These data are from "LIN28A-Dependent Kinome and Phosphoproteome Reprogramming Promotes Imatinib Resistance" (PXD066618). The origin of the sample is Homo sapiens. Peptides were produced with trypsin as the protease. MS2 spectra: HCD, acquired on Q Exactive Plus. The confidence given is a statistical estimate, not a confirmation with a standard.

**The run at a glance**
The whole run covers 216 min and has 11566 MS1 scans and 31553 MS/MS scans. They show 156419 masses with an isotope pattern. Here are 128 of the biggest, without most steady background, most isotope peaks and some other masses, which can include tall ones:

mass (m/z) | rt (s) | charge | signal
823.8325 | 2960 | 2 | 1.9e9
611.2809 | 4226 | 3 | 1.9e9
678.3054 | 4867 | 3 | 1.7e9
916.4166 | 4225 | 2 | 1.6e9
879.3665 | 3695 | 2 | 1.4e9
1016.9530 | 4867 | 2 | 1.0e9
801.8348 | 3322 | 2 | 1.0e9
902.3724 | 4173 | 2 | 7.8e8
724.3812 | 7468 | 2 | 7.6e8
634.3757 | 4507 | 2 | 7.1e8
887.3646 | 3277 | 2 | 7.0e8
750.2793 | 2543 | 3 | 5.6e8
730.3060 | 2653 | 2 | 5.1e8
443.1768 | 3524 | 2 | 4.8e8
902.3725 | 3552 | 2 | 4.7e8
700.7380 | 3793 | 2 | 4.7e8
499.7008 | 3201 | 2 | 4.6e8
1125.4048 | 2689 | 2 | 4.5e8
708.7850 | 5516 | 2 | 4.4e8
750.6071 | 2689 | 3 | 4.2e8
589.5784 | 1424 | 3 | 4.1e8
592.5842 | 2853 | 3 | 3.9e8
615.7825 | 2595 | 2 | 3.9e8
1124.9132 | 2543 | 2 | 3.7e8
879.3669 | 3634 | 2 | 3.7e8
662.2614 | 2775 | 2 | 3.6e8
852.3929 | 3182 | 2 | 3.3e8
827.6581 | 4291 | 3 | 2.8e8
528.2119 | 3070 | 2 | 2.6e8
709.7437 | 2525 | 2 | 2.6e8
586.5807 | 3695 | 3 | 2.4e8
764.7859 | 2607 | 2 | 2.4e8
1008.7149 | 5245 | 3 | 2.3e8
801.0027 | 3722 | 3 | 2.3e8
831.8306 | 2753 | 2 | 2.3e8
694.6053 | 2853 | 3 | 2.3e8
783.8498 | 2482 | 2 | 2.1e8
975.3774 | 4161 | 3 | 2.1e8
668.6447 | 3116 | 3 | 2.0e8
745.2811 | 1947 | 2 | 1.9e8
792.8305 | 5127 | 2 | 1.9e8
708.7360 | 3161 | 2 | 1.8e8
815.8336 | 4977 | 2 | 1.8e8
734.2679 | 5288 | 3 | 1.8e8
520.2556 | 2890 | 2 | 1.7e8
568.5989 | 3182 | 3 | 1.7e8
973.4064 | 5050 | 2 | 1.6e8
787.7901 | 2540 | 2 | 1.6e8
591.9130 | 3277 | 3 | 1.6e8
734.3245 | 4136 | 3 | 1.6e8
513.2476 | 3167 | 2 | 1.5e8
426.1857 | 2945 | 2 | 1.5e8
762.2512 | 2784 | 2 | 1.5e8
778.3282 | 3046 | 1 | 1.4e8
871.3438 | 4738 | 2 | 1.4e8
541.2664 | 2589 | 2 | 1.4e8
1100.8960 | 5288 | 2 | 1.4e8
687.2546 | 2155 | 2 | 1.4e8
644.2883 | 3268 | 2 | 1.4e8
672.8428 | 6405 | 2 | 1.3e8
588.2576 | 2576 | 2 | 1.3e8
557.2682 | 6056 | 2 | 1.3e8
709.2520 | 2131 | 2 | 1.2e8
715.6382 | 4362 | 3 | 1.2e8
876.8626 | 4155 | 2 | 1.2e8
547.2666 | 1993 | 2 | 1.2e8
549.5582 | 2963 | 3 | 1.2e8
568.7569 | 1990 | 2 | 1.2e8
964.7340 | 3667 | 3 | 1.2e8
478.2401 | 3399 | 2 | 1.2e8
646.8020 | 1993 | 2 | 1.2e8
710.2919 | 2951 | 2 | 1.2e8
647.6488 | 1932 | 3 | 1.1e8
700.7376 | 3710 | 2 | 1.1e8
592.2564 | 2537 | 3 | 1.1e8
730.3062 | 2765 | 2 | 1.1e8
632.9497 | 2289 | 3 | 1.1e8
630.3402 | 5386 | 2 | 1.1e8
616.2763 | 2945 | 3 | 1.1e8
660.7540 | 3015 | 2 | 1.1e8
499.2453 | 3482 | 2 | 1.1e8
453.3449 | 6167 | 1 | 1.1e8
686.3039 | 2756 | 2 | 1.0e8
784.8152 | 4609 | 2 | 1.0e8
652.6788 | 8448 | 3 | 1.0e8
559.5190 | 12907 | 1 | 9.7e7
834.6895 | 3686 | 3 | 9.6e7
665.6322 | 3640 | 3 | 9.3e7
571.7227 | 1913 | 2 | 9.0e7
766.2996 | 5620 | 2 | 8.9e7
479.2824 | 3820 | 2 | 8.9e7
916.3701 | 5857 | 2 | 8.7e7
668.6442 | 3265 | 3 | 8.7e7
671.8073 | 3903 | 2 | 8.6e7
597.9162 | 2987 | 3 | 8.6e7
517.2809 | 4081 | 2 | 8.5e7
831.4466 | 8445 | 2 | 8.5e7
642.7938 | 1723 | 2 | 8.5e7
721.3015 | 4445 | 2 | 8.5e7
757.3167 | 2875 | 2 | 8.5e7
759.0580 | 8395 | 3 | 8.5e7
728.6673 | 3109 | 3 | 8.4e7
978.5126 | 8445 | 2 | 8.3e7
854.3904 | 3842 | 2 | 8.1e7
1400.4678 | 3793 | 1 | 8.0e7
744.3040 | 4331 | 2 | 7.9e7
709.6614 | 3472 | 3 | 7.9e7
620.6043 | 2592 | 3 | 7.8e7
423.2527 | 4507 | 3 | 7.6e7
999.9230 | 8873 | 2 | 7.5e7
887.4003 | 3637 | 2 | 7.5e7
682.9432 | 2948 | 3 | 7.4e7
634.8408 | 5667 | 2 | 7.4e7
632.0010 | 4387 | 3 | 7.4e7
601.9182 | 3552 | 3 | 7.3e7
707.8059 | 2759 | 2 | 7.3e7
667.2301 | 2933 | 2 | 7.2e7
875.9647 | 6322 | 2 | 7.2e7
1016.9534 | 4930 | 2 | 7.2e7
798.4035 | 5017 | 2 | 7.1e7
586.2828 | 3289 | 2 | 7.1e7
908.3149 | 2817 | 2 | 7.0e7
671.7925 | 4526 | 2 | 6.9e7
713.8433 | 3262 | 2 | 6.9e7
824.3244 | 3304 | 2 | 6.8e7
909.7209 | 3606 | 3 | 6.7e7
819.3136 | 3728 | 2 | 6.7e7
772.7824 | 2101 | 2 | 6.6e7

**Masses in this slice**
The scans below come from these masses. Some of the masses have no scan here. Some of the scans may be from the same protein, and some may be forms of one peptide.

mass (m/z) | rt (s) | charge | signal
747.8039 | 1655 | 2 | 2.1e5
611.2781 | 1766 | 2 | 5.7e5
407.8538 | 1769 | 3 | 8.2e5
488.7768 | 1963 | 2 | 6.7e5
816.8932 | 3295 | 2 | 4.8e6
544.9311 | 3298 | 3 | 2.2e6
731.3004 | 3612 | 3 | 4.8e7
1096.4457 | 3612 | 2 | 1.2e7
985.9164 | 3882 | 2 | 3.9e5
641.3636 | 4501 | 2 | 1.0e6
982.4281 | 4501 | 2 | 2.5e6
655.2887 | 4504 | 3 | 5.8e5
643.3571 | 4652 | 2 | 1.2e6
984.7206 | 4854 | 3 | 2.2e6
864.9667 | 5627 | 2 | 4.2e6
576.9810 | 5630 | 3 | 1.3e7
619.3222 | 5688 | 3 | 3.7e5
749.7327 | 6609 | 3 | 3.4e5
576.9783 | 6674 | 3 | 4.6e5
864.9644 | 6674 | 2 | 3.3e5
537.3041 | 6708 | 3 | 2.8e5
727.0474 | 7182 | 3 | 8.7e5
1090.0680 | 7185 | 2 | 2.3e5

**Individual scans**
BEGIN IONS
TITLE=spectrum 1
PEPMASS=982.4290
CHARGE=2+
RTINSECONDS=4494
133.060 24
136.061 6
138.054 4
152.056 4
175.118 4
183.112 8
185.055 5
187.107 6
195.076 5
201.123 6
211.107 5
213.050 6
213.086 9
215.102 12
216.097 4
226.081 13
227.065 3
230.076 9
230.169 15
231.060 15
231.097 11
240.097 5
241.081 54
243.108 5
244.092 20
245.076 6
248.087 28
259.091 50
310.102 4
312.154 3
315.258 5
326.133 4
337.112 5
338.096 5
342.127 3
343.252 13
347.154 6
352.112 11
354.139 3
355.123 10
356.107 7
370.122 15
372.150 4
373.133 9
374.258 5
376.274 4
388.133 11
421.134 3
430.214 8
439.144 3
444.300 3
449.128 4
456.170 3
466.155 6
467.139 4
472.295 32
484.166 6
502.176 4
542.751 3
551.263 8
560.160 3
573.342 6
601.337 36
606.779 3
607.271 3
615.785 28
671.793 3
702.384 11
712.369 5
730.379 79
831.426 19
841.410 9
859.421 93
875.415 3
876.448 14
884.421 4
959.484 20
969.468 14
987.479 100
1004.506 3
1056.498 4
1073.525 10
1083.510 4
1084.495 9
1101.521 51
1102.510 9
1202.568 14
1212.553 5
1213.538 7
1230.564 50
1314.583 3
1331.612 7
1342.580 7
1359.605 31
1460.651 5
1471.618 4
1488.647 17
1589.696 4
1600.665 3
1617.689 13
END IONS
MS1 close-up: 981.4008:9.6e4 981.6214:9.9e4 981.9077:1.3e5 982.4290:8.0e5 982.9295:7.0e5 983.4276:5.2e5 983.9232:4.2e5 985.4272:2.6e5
Interpreted peaks:
y1: 133.06
internal-VD-28: 187.11
internal-VD: 215.10
internal-NE-28: 216.10
internal-NE-18: 226.08
y2-18: 230.08
intact tag: 230.17
y2-17: 231.06
internal-EE-28: 231.10
internal-EE-18: 241.08
internal-QN: 243.11
internal-NE: 244.09
y2: 248.09
internal-EE: 259.09
a1: 315.26
b1: 343.25
y3: 347.15
internal-EQN-18: 354.14
internal-NEE-18: 355.12
internal-EEE-18: 370.12
internal-EQN: 372.15
internal-NEE: 373.13
internal-EEE: 388.13
a2: 444.30
b2: 472.30
internal-NEEE: 502.18
a3: 573.34
b3: 601.34
a4: 702.38
b4-18: 712.37
b4: 730.38
a5: 831.43
b5-18: 841.41
b5: 859.42
a6: 959.48
b6-18: 969.47
b6: 987.48
a7: 1073.53
b7-18: 1083.51
b7-17: 1084.50
b7: 1101.52
a8: 1202.57
b8-18: 1212.55
b8-17: 1213.54
b8: 1230.56
a9: 1331.61
b9-17: 1342.58
b9: 1359.61
a10: 1460.65
b10-17: 1471.62
b10: 1488.65
a11: 1589.70
b11-17: 1600.67
b11: 1617.69
Possible peptides:
  [+229.1629]-LEEEEQNEEEEVDN	99%
Protein: DNA polymerase epsilon subunit 3 (POLE3, Q9NRF9)

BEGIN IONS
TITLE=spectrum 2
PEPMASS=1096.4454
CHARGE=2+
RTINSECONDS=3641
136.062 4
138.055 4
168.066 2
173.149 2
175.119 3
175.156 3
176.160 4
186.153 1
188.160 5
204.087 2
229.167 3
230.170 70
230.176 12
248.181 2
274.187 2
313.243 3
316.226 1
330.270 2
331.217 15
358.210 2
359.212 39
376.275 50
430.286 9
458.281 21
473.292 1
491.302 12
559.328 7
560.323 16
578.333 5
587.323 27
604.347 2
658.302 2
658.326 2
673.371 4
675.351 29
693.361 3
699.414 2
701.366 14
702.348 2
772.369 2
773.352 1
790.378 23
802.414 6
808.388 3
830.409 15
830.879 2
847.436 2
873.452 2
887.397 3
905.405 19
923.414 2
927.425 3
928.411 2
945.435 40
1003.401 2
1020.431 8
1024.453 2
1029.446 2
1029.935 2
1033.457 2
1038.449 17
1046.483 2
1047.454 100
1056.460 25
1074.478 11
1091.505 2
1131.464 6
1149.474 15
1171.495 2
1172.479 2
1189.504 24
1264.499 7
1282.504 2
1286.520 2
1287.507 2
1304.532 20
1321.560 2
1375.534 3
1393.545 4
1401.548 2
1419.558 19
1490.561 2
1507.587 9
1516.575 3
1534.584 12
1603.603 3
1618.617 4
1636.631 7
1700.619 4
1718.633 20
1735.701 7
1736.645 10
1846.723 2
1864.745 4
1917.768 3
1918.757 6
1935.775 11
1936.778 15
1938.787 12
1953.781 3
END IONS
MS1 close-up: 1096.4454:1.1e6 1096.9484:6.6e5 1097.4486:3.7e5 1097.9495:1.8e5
Interpreted peaks:
intact tag: 230.17
a1: 331.22
b1: 359.21
y1: 376.28
a2: 430.29
b2: 458.28
y2-18: 473.29
y2: 491.30
a3: 559.33
y3-98: 560.32
b3: 587.32
y3: 658.30
a4: 673.37
y4-98: 675.35
b4: 701.37
y5-98: 790.38
a5: 802.41
b5: 830.41
y6-98: 905.41
b6-18: 927.43
b6-17: 928.41
b6: 945.44
y7-98: 1020.43
a7: 1046.48
p-98^2+: 1047.45
b7-18: 1056.46
b7: 1074.48
y8-98: 1149.47
b8-18: 1171.50
b8-17: 1172.48
b8: 1189.50
y9-98: 1264.50
b9-18: 1286.52
b9-17: 1287.51
b9: 1304.53
y10-98: 1393.55
b10-18: 1401.55
b10: 1419.56
y11-98: 1507.59
b11-18: 1516.58
b11: 1534.58
b12-98: 1603.60
y12-98: 1636.63
b13-98: 1718.63
y13-98: 1735.70
Possible peptides:
  [+229.1629]-EVENEDEDDDDS[+79.9663]DK[+229.1629]	99%
Protein: BRCA2 and CDKN1A-interacting protein (BCCIP, Q9P287)

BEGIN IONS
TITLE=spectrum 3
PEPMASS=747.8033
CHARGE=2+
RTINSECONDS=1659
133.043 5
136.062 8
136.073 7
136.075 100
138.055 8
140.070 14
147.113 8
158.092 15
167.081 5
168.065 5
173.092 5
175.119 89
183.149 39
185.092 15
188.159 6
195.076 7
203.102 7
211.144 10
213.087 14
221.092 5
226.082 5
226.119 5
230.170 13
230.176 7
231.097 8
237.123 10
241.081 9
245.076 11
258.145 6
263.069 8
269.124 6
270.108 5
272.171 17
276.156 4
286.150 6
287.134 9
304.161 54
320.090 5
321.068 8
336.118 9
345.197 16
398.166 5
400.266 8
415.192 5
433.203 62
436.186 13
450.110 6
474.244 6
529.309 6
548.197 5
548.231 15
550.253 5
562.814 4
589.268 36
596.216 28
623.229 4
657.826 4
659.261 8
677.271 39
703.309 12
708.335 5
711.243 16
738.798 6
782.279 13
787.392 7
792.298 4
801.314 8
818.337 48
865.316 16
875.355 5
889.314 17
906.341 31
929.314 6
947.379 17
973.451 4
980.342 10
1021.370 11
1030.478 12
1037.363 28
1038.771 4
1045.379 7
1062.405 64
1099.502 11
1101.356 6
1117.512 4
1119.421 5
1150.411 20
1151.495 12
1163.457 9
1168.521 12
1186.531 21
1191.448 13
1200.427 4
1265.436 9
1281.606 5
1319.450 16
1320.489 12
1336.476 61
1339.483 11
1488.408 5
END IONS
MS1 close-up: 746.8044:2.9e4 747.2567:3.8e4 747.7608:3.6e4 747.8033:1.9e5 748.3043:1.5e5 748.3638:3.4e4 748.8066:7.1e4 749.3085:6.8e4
Interpreted peaks:
y1-17: 158.09
y1: 175.12
intact tag: 230.17
internal-ED: 245.08
y2-18: 286.15
y2-17: 287.13
y2: 304.16
b1: 345.20
y3-18: 415.19
y3: 433.20
b2: 474.24
y4: 548.23
b3: 589.27
y5-18: 659.26
y5: 677.27
b4: 703.31
p-18^2+: 738.80
y6: 792.30
b5-17: 801.31
b5: 818.34
y7-17: 889.31
y7: 906.34
b6: 947.38
y8: 1021.37
b7-17: 1045.38
b7: 1062.41
y9: 1150.41
a8: 1163.46
b8: 1191.45
b9: 1320.49
Possible peptides:
  [+229.1629]-DEDNDEDEER	99%
Protein: DNA polymerase epsilon subunit 3 (POLE3, Q9NRF9)

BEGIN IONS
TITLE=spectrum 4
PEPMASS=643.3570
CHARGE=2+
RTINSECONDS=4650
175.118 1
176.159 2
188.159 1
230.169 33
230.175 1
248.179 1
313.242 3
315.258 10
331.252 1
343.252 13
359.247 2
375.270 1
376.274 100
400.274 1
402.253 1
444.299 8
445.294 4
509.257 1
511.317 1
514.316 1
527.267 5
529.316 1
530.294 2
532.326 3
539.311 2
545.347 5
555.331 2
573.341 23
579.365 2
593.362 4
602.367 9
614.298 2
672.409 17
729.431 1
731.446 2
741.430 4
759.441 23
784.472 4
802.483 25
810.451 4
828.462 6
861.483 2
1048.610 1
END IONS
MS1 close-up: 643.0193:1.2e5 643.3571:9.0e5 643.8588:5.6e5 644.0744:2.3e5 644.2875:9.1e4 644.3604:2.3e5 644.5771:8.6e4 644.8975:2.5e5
Interpreted peaks:
intact tag: 230.17
a1: 315.26
b1: 343.25
y1-17: 359.25
y1: 376.27
b2: 444.30
y2-18: 509.26
y2: 527.27
a3: 545.35
b3-18: 555.33
b3: 573.34
y3: 614.30
b4: 672.41
a5: 731.45
b5-18: 741.43
b5: 759.44
Possible peptides:
  [+229.1629]-ITEVSC[+47.9847]K[+229.1629]	90%
Protein: Proliferation marker protein Ki-67 (MKI67, P46013)

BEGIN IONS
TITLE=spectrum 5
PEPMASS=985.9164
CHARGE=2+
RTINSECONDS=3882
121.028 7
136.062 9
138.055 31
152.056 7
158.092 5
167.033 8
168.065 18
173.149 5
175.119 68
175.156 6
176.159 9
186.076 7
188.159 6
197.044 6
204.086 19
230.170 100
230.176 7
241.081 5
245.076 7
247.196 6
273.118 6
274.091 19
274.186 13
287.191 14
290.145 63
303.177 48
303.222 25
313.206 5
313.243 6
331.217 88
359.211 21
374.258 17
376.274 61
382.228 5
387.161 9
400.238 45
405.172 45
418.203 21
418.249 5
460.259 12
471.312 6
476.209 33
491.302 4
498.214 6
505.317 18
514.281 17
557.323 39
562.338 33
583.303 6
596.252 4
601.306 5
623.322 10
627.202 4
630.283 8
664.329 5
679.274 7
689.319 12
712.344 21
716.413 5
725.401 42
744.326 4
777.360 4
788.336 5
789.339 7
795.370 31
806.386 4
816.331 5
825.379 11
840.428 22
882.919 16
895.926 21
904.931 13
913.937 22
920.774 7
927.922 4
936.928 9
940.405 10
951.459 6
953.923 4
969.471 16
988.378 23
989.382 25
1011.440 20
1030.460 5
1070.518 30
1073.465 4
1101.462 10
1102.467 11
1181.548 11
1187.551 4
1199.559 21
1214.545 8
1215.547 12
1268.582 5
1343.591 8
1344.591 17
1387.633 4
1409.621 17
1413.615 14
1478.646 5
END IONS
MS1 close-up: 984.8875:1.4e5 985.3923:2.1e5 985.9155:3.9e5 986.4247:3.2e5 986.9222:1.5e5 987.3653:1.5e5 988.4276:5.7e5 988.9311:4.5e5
Interpreted peaks:
y1-17: 158.09
y1: 175.12
intact tag: 230.17
y3: 303.18
a1: 303.22
b1: 331.22
b2-98: 400.24
y4: 418.20
b2: 498.21
y6: 630.28
y7: 744.33
p-98^2+: 936.93
p-64^2+: 953.92
y13-64: 1409.62
Possible peptides:
  [+229.1629]-TS[+79.9663]PEM[+15.9949]DIQNPDDGAR	90%
Protein: Proliferation marker protein Ki-67 (MKI67, P46013)

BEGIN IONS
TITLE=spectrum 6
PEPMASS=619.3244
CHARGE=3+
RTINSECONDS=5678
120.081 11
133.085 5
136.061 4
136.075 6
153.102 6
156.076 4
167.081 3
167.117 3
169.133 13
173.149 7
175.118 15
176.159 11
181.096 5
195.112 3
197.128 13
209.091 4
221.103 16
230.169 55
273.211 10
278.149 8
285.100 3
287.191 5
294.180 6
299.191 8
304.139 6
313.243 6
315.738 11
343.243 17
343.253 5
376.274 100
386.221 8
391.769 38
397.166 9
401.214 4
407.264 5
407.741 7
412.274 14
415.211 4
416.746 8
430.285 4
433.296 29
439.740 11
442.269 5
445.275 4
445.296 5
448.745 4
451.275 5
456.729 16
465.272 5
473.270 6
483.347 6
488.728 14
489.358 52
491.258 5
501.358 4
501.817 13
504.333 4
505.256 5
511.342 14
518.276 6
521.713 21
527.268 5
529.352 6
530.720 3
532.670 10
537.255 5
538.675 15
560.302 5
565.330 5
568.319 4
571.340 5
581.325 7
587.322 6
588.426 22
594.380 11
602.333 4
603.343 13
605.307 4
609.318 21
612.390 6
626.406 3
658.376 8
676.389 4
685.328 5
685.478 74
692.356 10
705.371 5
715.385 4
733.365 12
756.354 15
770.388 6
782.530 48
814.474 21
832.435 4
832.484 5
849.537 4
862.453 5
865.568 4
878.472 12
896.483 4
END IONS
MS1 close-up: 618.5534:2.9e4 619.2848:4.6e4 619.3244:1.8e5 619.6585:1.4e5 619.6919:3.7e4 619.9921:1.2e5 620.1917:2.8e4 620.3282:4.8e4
Interpreted peaks:
internal-PP-28: 167.12
internal-PV-28: 169.13
internal-PP: 195.11
internal-PV: 197.13
intact tag: 230.17
internal-M[+15.9949]H: 285.10
internal-PPV: 294.18
y4^2+: 343.24
y1: 376.27
y5^2+: 391.77
b1: 397.17
internal-PPVL: 407.26
b2-98: 412.27
y6-18^2+: 473.27
b6-98^2+: 488.73
y2: 489.36
y7-98^2+: 501.82
b3-98: 511.34
b7-98^2+: 537.26
a3: 581.33
y3: 588.43
b3: 609.32
b4-98: 658.38
y4: 685.48
b4-64: 692.36
b4: 756.35
y5: 782.53
y6-98: 865.57
Possible peptides:
  [+229.1629]-S[+79.9663]LVM[+15.9949]HT[+79.9663]PPVLK[+229.1629]	99%
Protein: Proliferation marker protein Ki-67 (MKI67, P46013)

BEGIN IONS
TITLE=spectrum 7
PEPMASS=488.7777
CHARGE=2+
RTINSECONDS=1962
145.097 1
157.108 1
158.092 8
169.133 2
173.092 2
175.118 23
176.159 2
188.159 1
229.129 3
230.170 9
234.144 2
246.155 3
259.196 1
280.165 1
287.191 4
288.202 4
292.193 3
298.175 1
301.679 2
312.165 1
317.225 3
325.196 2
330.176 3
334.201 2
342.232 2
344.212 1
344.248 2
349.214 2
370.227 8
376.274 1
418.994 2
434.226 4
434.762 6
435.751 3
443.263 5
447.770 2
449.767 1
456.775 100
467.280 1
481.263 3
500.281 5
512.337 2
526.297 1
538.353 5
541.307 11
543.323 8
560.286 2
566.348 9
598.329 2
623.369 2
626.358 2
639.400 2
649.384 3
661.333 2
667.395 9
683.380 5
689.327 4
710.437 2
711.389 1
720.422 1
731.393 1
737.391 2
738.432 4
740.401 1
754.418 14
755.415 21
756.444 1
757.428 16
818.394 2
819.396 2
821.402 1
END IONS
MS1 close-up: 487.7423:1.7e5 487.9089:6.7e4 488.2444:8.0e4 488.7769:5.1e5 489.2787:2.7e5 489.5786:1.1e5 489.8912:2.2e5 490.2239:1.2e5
Interpreted peaks:
y1-18: 157.11
y1-17: 158.09
y1: 175.12
y2-17: 229.13
intact tag: 230.17
y2: 246.16
a1: 259.20
b1: 287.19
y3-17: 330.18
b2-64: 370.23
b2: 434.23
p-64^2+: 456.78
b3-64: 467.28
y5-17: 526.30
y5: 543.32
b4-64: 566.35
y6-64: 626.36
b5-64: 667.40
b5: 731.39
b6-64: 738.43
Possible peptides:
  [+229.1629]-GM[+15.9949]PVTAR	50%
Protein: Peroxiredoxin-6 (PRDX6, P30041), if the peptide is right

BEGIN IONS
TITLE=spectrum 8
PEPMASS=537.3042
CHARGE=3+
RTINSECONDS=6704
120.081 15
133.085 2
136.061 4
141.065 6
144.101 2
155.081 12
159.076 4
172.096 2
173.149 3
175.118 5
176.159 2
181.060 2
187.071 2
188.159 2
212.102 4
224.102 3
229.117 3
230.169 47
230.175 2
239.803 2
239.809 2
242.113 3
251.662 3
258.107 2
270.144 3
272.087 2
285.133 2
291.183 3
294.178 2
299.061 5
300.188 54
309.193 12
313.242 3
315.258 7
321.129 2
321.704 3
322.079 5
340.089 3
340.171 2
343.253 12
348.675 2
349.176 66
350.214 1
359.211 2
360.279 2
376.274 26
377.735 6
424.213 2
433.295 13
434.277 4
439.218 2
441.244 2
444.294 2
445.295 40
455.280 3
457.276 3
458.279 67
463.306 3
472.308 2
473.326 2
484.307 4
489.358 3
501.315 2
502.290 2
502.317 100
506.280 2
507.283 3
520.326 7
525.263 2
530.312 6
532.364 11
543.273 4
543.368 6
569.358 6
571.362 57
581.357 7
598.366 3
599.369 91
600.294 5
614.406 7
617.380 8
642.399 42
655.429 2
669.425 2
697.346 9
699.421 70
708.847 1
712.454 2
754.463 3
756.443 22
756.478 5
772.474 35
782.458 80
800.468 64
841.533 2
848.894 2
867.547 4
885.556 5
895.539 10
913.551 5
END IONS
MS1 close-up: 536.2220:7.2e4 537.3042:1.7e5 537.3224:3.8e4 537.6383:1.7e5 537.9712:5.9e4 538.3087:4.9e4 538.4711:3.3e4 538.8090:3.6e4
Interpreted peaks:
internal-GT-18: 141.07
internal-PG: 155.08
internal-GT: 159.08
internal-DL: 229.12
intact tag: 230.17
y3-98^2+: 251.66
y4-98^2+: 300.19
a1: 315.26
internal-PGS[+79.9663]: 322.08
y4-18^2+: 340.17
b1: 343.25
y4^2+: 349.18
y1: 376.27
y2-98: 445.30
b2: 458.28
y3-98: 502.32
y2-18: 525.26
y2: 543.27
a3: 543.37
b3: 571.36
y4-98: 599.37
y3: 600.29
a4: 614.41
b4: 642.40
y4: 697.35
b5: 699.42
y5-98: 712.45
a6: 772.47
b6-18: 782.46
b6: 800.47
a7: 885.56
b7-18: 895.54
b7: 913.55
Possible peptides:
  [+229.1629]-LDLAGTLPGS[+79.9663]K[+229.1629]	99%
Protein: Proliferation marker protein Ki-67 (MKI67, P46013)

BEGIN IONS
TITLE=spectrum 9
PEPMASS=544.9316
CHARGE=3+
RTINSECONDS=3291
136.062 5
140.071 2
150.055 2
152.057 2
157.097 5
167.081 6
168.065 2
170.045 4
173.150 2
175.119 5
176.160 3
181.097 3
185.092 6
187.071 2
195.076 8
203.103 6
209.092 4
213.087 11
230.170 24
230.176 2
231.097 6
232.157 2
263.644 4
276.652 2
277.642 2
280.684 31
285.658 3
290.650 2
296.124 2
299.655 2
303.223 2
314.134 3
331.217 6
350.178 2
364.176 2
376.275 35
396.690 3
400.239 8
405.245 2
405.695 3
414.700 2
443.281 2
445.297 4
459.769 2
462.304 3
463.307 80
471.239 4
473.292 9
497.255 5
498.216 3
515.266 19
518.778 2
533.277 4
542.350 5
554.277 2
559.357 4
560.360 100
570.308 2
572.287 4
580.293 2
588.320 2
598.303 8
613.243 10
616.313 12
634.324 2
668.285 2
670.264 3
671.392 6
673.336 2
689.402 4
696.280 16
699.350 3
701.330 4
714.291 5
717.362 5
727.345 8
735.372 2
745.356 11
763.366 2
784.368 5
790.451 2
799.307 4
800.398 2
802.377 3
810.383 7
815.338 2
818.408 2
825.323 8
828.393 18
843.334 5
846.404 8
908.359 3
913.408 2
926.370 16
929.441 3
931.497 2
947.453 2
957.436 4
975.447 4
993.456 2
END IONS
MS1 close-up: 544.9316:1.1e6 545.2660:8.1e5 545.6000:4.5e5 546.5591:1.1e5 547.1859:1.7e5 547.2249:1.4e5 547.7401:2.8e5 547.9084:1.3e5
Interpreted peaks:
internal-PS-28: 157.10
internal-PS-18: 167.08
internal-PS: 185.09
internal-TE-28: 203.10
internal-TE-18: 213.09
intact tag: 230.17
internal-TE: 231.10
y2^2+: 232.16
y3^2+: 280.68
internal-EPS-18: 296.12
a1: 303.22
internal-EPS: 314.13
b1: 331.22
y1: 376.28
b2-98: 400.24
y2-18: 445.30
y2: 463.31
b2: 498.22
b3-98: 515.27
y3-18: 542.35
y3: 560.36
b3: 613.24
b4-98: 616.31
y4-18: 671.39
y4: 689.40
b4-18: 696.28
b4: 714.29
b5-98: 745.36
y5: 790.45
a5: 815.34
b5-18: 825.32
b5: 843.33
b6-98: 846.40
b6-18: 926.37
b7-98: 975.45
Possible peptides:
  [+229.1629]-TS[+79.9663]DTETEPSK[+229.1629]	98%
Protein: Proliferation marker protein Ki-67 (MKI67, P46013)

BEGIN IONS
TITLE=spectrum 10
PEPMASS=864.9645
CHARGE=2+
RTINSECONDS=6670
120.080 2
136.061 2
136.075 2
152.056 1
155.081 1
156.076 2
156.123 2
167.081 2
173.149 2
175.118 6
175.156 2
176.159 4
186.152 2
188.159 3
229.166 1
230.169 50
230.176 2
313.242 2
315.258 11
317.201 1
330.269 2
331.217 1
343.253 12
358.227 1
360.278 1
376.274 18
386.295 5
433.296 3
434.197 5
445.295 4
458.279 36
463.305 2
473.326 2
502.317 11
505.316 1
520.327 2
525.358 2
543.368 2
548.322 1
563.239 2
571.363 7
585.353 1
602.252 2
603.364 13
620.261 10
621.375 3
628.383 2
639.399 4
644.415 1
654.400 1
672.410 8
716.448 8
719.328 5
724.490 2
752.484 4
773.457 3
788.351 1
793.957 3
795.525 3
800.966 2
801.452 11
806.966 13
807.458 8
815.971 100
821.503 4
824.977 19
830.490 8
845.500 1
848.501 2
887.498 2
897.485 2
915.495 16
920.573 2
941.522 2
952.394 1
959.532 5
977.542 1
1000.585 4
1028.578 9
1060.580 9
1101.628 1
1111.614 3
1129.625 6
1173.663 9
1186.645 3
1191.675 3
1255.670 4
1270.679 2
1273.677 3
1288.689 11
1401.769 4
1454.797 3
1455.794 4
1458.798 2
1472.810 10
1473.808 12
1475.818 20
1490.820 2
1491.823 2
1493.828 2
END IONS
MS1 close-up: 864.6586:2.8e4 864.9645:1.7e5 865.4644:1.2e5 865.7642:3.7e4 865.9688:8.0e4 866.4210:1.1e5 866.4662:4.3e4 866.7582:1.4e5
Interpreted peaks:
intact tag: 230.17
a1: 315.26
b1: 343.25
y1: 376.27
y2-98: 445.30
b2: 458.28
y3-98: 502.32
a3: 543.37
b3: 571.36
y4-98: 603.36
a4: 644.42
b4-18: 654.40
b4: 672.41
y5-98: 716.45
a5: 773.46
b5: 801.45
p-98^2+: 815.97
y6-98: 830.49
a6: 887.50
b6-18: 897.49
b6: 915.50
y7-98: 959.53
a7: 1000.59
b7: 1028.58
y8-98: 1060.58
a8: 1101.63
b8-18: 1111.61
b8: 1129.63
y9-98: 1173.66
b9: 1186.65
b10-98: 1255.67
y10-98: 1288.69
Possible peptides:
  [+229.1629]-LDLTENLTGS[+79.9663]K[+229.1629]	85%
  [+229.1629]-LDLTENLT[+79.9663]GSK[+229.1629]	10%
Protein: Proliferation marker protein Ki-67 (MKI67, P46013)

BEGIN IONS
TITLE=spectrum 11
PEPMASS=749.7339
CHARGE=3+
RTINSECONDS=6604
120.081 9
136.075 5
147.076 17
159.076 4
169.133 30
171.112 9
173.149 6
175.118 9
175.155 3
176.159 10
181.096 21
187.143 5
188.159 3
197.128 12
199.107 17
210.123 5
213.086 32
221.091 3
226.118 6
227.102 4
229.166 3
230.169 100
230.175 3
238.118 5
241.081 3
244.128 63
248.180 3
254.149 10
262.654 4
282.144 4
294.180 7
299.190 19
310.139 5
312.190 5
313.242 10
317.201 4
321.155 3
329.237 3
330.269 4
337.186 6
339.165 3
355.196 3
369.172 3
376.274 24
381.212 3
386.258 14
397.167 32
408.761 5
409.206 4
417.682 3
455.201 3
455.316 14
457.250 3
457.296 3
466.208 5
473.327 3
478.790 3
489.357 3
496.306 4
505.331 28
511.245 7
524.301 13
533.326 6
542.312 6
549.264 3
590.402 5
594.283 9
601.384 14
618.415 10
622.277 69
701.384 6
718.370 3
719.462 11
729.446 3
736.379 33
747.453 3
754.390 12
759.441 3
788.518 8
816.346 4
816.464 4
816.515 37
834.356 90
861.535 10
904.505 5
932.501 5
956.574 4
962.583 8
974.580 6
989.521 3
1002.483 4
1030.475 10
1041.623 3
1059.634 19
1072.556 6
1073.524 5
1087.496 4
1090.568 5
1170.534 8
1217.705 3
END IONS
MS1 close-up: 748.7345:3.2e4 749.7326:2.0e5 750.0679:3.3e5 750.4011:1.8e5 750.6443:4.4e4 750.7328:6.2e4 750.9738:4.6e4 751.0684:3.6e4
Interpreted peaks:
Imm-F: 120.08
y1: 147.08
y2-18: 226.12
y2-17: 227.10
intact tag: 230.17
y2: 244.13
internal-PVG: 254.15
internal-PTI-18: 294.18
internal-PDP: 310.14
internal-PTI: 312.19
internal-PVGT: 355.20
a1: 369.17
b1: 397.17
internal-PDPV: 409.21
b3-98: 524.30
a3: 594.28
y3: 601.38
internal-IFK[+229.1629]: 618.42
b3: 622.28
internal-TIFK[+229.1629]: 719.46
b5-98: 736.38
b5-18: 816.35
internal-PTIFK[+229.1629]: 816.52
b5: 834.36
y5: 861.54
b7-98: 932.50
y6: 962.58
b8-98: 989.52
a7: 1002.48
b7: 1030.48
y7-18: 1041.62
y7: 1059.63
b8: 1087.50
b9-98: 1090.57
b9-18: 1170.53
y9: 1217.71
Possible peptides:
  [+229.1629]-S[+79.9663]PQPDPVGTPTIFK[+229.1629]PQ	99%
Protein: Proliferation marker protein Ki-67 (MKI67, P46013)

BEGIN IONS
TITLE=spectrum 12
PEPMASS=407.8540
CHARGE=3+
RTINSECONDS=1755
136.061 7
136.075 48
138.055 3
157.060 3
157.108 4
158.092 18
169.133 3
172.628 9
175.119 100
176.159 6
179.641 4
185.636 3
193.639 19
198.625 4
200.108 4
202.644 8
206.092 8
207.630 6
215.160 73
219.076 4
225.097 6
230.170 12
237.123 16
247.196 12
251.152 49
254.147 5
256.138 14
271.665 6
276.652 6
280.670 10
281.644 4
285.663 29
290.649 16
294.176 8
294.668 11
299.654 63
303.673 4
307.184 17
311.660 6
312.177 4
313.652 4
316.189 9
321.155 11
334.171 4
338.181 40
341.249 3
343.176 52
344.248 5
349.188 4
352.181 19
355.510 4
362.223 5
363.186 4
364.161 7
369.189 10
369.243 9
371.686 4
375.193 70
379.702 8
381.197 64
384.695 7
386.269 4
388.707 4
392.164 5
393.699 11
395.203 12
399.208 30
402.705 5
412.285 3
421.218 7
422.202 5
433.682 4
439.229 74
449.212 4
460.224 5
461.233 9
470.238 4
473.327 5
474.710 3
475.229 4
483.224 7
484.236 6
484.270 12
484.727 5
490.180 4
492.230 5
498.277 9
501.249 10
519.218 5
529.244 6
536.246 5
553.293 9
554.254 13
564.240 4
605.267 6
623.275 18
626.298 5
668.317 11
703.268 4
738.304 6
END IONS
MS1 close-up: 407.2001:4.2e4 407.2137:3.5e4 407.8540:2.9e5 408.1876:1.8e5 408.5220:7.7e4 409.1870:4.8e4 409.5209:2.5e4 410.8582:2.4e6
Interpreted peaks:
Imm-Y: 136.08
y1-18: 157.11
y1-17: 158.09
y1: 175.12
b1^2+: 193.64
intact tag: 230.17
b2^2+: 251.15
b3-98^2+: 285.66
y2-17: 321.16
y2: 338.18
b4-98^2+: 343.18
p-98^3+: 375.19
b1: 386.27
b4^2+: 392.16
b5-98^2+: 393.70
y3-18: 421.22
y3-17: 422.20
b5-18^2+: 433.68
y3: 439.23
b6-98^2+: 475.23
b2-17: 484.27
y4-18: 536.25
y4: 554.25
y5-98: 623.28
y6-98: 738.30
Possible peptides:
  [+229.1629]-RDS[+79.9663]DTYR	99%
Protein: Dual specificity protein kinase CLK3 (CLK3, P49761)

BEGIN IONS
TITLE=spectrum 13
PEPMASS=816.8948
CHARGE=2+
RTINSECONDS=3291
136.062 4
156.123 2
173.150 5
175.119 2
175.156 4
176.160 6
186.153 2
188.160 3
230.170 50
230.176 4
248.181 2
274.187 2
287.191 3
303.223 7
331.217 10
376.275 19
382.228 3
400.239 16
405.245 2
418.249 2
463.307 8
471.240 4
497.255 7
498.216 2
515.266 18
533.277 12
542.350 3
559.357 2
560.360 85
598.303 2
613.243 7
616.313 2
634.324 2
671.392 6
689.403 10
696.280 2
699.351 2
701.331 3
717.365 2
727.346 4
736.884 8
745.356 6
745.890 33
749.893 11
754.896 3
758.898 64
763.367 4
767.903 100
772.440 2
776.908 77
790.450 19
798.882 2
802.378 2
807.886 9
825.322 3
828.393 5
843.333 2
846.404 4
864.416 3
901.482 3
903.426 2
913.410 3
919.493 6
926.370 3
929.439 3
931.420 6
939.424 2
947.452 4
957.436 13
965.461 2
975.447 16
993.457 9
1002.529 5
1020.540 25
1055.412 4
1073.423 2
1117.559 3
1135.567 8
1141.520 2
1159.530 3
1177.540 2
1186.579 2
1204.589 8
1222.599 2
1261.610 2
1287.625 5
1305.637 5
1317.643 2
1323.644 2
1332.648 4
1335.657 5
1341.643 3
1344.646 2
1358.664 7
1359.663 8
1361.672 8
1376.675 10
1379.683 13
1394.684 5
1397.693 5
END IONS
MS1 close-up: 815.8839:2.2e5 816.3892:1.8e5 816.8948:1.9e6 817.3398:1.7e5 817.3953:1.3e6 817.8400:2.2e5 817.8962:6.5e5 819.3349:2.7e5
The same neutral mass as scan 9, at another charge and at about the same time. Recurring here: scan 9's b2, b3, b5, y1, y2, y3, y4 and y5.
Interpreted peaks:
intact tag: 230.17
a1: 303.22
b1: 331.22
y1: 376.28
b2-98: 400.24
y2: 463.31
b2: 498.22
b3-98: 515.27
y3-18: 542.35
y3: 560.36
b3: 613.24
b4-98: 616.31
y4-18: 671.39
y4: 689.40
b4-18: 696.28
b5-98: 745.36
p-98^2+: 767.90
y5-18: 772.44
y5: 790.45
p-18^2+: 807.89
b5-18: 825.32
b5: 843.33
b6-98: 846.40
y6-18: 901.48
y6: 919.49
b6-18: 926.37
b7-98: 975.45
y7-18: 1002.53
y7: 1020.54
b7-18: 1055.41
b7: 1073.42
y8-18: 1117.56
y8: 1135.57
b9-98: 1159.53
y9-98: 1204.59
Possible peptides:
  [+229.1629]-TS[+79.9663]DTETEPSK[+229.1629]	98%
Protein: Proliferation marker protein Ki-67 (MKI67, P46013)

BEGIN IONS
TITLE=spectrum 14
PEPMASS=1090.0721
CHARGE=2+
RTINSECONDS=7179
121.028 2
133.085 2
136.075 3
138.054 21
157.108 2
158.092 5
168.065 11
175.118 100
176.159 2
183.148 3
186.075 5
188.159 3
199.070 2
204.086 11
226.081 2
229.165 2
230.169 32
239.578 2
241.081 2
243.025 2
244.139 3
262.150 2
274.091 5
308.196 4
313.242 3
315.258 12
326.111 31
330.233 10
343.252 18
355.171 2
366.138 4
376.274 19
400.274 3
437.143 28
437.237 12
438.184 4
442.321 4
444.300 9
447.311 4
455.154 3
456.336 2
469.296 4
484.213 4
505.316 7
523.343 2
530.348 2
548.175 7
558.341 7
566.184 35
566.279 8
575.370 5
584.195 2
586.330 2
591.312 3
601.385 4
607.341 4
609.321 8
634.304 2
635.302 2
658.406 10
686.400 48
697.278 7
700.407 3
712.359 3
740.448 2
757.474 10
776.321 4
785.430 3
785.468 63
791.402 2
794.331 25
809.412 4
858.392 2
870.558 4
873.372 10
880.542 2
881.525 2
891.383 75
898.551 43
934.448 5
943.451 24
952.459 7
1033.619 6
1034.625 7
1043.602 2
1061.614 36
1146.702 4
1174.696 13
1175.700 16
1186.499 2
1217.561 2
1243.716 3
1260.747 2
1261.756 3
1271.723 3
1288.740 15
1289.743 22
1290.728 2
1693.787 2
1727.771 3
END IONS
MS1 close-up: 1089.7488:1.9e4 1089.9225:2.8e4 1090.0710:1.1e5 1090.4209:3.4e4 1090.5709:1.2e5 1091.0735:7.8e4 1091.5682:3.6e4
Interpreted peaks:
Imm-Y: 136.08
y1-18: 157.11
y1-17: 158.09
y1: 175.12
intact tag: 230.17
internal-PPI: 308.20
a1: 315.26
y2: 326.11
b1: 343.25
y3-18: 437.14
internal-PPIE: 437.24
b2: 444.30
y3: 455.15
a3: 530.35
b3: 558.34
y4-18: 566.18
internal-PPIEE: 566.28
y4: 584.20
a4: 658.41
b4: 686.40
y5: 697.28
a5: 757.47
y6-18: 776.32
b5: 785.47
y6: 794.33
a6: 870.56
y7-18: 873.37
b6-18: 880.54
b6-17: 881.53
y7: 891.38
b6: 898.55
a7: 1033.62
b7-18: 1043.60
b7: 1061.61
a8: 1146.70
b8: 1174.70
b8 isotope: 1175.70
a9: 1260.75
a9 isotope: 1261.76
b9-17: 1271.72
b9: 1288.74
b9 isotope: 1289.74
Possible peptides:
  [+229.1629]-ITNQVIYLNPPIEEC[+47.9847]R	90%
Protein: Cytoplasmic dynein 1 heavy chain 1 (DYNC1H1, Q14204)

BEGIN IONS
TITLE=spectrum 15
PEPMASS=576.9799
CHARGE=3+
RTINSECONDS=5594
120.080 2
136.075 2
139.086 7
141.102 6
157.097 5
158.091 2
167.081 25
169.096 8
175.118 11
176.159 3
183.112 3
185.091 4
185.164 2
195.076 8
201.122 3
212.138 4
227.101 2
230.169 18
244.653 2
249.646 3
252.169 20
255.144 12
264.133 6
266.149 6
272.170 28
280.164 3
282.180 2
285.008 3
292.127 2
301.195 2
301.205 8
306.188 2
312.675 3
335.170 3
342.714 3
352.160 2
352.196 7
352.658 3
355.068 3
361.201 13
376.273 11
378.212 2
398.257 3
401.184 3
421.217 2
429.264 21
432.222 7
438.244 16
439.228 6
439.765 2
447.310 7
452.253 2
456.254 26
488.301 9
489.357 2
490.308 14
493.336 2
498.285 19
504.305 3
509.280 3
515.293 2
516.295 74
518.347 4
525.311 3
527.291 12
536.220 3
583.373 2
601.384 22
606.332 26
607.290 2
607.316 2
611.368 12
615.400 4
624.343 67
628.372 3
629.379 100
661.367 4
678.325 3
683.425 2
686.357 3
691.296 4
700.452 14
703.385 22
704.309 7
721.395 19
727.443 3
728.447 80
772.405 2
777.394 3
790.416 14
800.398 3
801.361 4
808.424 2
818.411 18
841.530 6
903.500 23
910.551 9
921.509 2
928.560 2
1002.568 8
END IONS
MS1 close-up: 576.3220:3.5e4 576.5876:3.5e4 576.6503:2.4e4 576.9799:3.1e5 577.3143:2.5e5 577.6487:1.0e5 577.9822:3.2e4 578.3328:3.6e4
Interpreted peaks:
internal-PA-28: 141.10
internal-PS-28: 157.10
y1-17: 158.09
internal-PS-18: 167.08
internal-PA: 169.10
y1: 175.12
internal-SL-18: 183.11
internal-PS: 185.09
internal-SL: 201.12
intact tag: 230.17
y2-17: 255.14
internal-PPA: 266.15
y2: 272.17
b1: 301.21
y6^2+: 312.68
y7-18^2+: 352.20
y7^2+: 361.20
b2: 429.26
y4-18: 438.24
y4-17: 439.23
y9-98^2+: 452.25
y4: 456.25
a3: 488.30
b3-18: 498.29
y5-18: 509.28
b3: 516.30
y5: 527.29
a4: 601.38
y6-18: 606.33
y11^2+: 607.32
b4-18: 611.37
y6: 624.34
b4: 629.38
a5: 700.45
y7-18: 703.39
y7: 721.40
b5: 728.45
y8-98: 790.42
b6: 841.53
y9-98: 903.50
b7-98: 910.55
y10-98: 1002.57
Possible peptides:
  [+229.1629]-AQSLVIS[+79.9663]PPAPSPR	98%
Protein: Proliferation marker protein Ki-67 (MKI67, P46013)

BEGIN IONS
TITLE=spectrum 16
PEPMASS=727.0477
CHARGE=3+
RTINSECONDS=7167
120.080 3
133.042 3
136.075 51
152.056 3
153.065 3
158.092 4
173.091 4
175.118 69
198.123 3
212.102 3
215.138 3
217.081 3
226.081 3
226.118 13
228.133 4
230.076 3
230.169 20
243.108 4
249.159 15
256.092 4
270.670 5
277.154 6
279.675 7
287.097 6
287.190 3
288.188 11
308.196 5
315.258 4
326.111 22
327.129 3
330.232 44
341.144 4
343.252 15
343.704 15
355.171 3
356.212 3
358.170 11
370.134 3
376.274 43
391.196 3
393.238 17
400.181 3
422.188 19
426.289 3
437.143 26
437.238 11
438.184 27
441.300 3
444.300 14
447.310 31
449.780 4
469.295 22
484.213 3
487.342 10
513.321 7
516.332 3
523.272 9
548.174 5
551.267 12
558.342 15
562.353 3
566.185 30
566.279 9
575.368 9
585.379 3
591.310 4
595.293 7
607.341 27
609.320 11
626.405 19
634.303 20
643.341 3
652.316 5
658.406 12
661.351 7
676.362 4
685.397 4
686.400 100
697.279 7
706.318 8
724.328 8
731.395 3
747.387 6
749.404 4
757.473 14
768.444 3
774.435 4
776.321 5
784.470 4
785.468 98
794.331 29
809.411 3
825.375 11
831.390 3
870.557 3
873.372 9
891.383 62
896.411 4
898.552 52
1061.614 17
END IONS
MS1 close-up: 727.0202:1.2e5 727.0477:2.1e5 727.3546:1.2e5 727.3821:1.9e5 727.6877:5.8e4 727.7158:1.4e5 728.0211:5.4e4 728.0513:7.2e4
The same neutral mass as scan 14, at another charge and at about the same time. Shared peaks include scan 14's b5, b6, b7, y1, y2, y5, y6 and y7.
Interpreted peaks:
Imm-Y: 136.08
y1-17: 158.09
y1: 175.12
internal-NP: 212.10
internal-QV: 228.13
intact tag: 230.17
internal-NQ: 243.11
internal-IY-28: 249.16
internal-IY: 277.15
internal-PPI: 308.20
a1: 315.26
y2: 326.11
b1: 343.25
internal-YLN: 391.20
b2-18: 426.29
y3-18: 437.14
internal-PPIE: 437.24
b2: 444.30
b3: 558.34
y4-18: 566.19
internal-PPIEE: 566.28
a4: 658.41
b4: 686.40
y5: 697.28
a5: 757.47
b5-17: 768.44
y6-18: 776.32
b5: 785.47
y6: 794.33
a6: 870.56
y7-18: 873.37
y7: 891.38
b6: 898.55
b7: 1061.61
Possible peptides:
  [+229.1629]-ITNQVIYLNPPIEEC[+47.9847]R	90%
Protein: Cytoplasmic dynein 1 heavy chain 1 (DYNC1H1, Q14204)

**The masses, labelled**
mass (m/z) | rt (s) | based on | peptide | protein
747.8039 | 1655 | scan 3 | [+229.1629]-DEDNDEDEER | POLE3
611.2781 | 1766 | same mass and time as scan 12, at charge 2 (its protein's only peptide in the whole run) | [+229.1629]-RDS[+79.9663]DTYR | CLK3 (rests on one peptide)
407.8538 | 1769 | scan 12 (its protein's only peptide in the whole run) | [+229.1629]-RDS[+79.9663]DTYR | CLK3 (rests on one peptide)
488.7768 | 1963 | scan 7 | [+229.1629]-GM[+15.9949]PVTAR (uncertain) | PRDX6, if the peptide is right
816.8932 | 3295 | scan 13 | [+229.1629]-TS[+79.9663]DTETEPSK[+229.1629] | MKI67
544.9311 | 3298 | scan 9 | [+229.1629]-TS[+79.9663]DTETEPSK[+229.1629] | MKI67
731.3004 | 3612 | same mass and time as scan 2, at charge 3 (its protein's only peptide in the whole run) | [+229.1629]-EVENEDEDDDDS[+79.9663]DK[+229.1629] | BCCIP (rests on one peptide)
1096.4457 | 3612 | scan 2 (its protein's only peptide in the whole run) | [+229.1629]-EVENEDEDDDDS[+79.9663]DK[+229.1629] | BCCIP (rests on one peptide)
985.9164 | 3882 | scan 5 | [+229.1629]-TS[+79.9663]PEM[+15.9949]DIQNPDDGAR | MKI67
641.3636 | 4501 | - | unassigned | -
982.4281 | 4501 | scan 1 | [+229.1629]-LEEEEQNEEEEVDN | POLE3
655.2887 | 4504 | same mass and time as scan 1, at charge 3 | [+229.1629]-LEEEEQNEEEEVDN | POLE3
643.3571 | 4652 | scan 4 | [+229.1629]-ITEVSC[+47.9847]K[+229.1629] | MKI67
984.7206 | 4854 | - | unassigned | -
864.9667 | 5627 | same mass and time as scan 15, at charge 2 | [+229.1629]-AQSLVIS[+79.9663]PPAPSPR | MKI67
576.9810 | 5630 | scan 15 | [+229.1629]-AQSLVIS[+79.9663]PPAPSPR | MKI67
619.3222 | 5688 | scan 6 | [+229.1629]-S[+79.9663]LVM[+15.9949]HT[+79.9663]PPVLK[+229.1629] | MKI67
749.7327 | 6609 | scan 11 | [+229.1629]-S[+79.9663]PQPDPVGTPTIFK[+229.1629]PQ | MKI67
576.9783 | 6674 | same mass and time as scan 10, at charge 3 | [+229.1629]-LDLTENLTGS[+79.9663]K[+229.1629] (site uncertain) | MKI67
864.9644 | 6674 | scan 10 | [+229.1629]-LDLTENLTGS[+79.9663]K[+229.1629] (site uncertain) | MKI67
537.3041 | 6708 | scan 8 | [+229.1629]-LDLAGTLPGS[+79.9663]K[+229.1629] | MKI67
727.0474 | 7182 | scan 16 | [+229.1629]-ITNQVIYLNPPIEEC[+47.9847]R | DYNC1H1
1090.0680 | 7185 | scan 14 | [+229.1629]-ITNQVIYLNPPIEEC[+47.9847]R | DYNC1H1

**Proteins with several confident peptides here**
- Scans 1 and 3: 2 peptides of DNA polymerase epsilon subunit 3 (POLE3, Q9NRF9). These scans cover residues 124-147 of its 147 residues.
- Scans 4, 5, 6, 8, 9, 10, 11, 13 and 15: 8 peptides of Proliferation marker protein Ki-67 (MKI67, P46013). These scans cover residues 538-548, 573-586, 858-867, 1198-1208, 1320-1330, 1976-1982, 2223-2238 and 3127-3141 of its 3256 residues.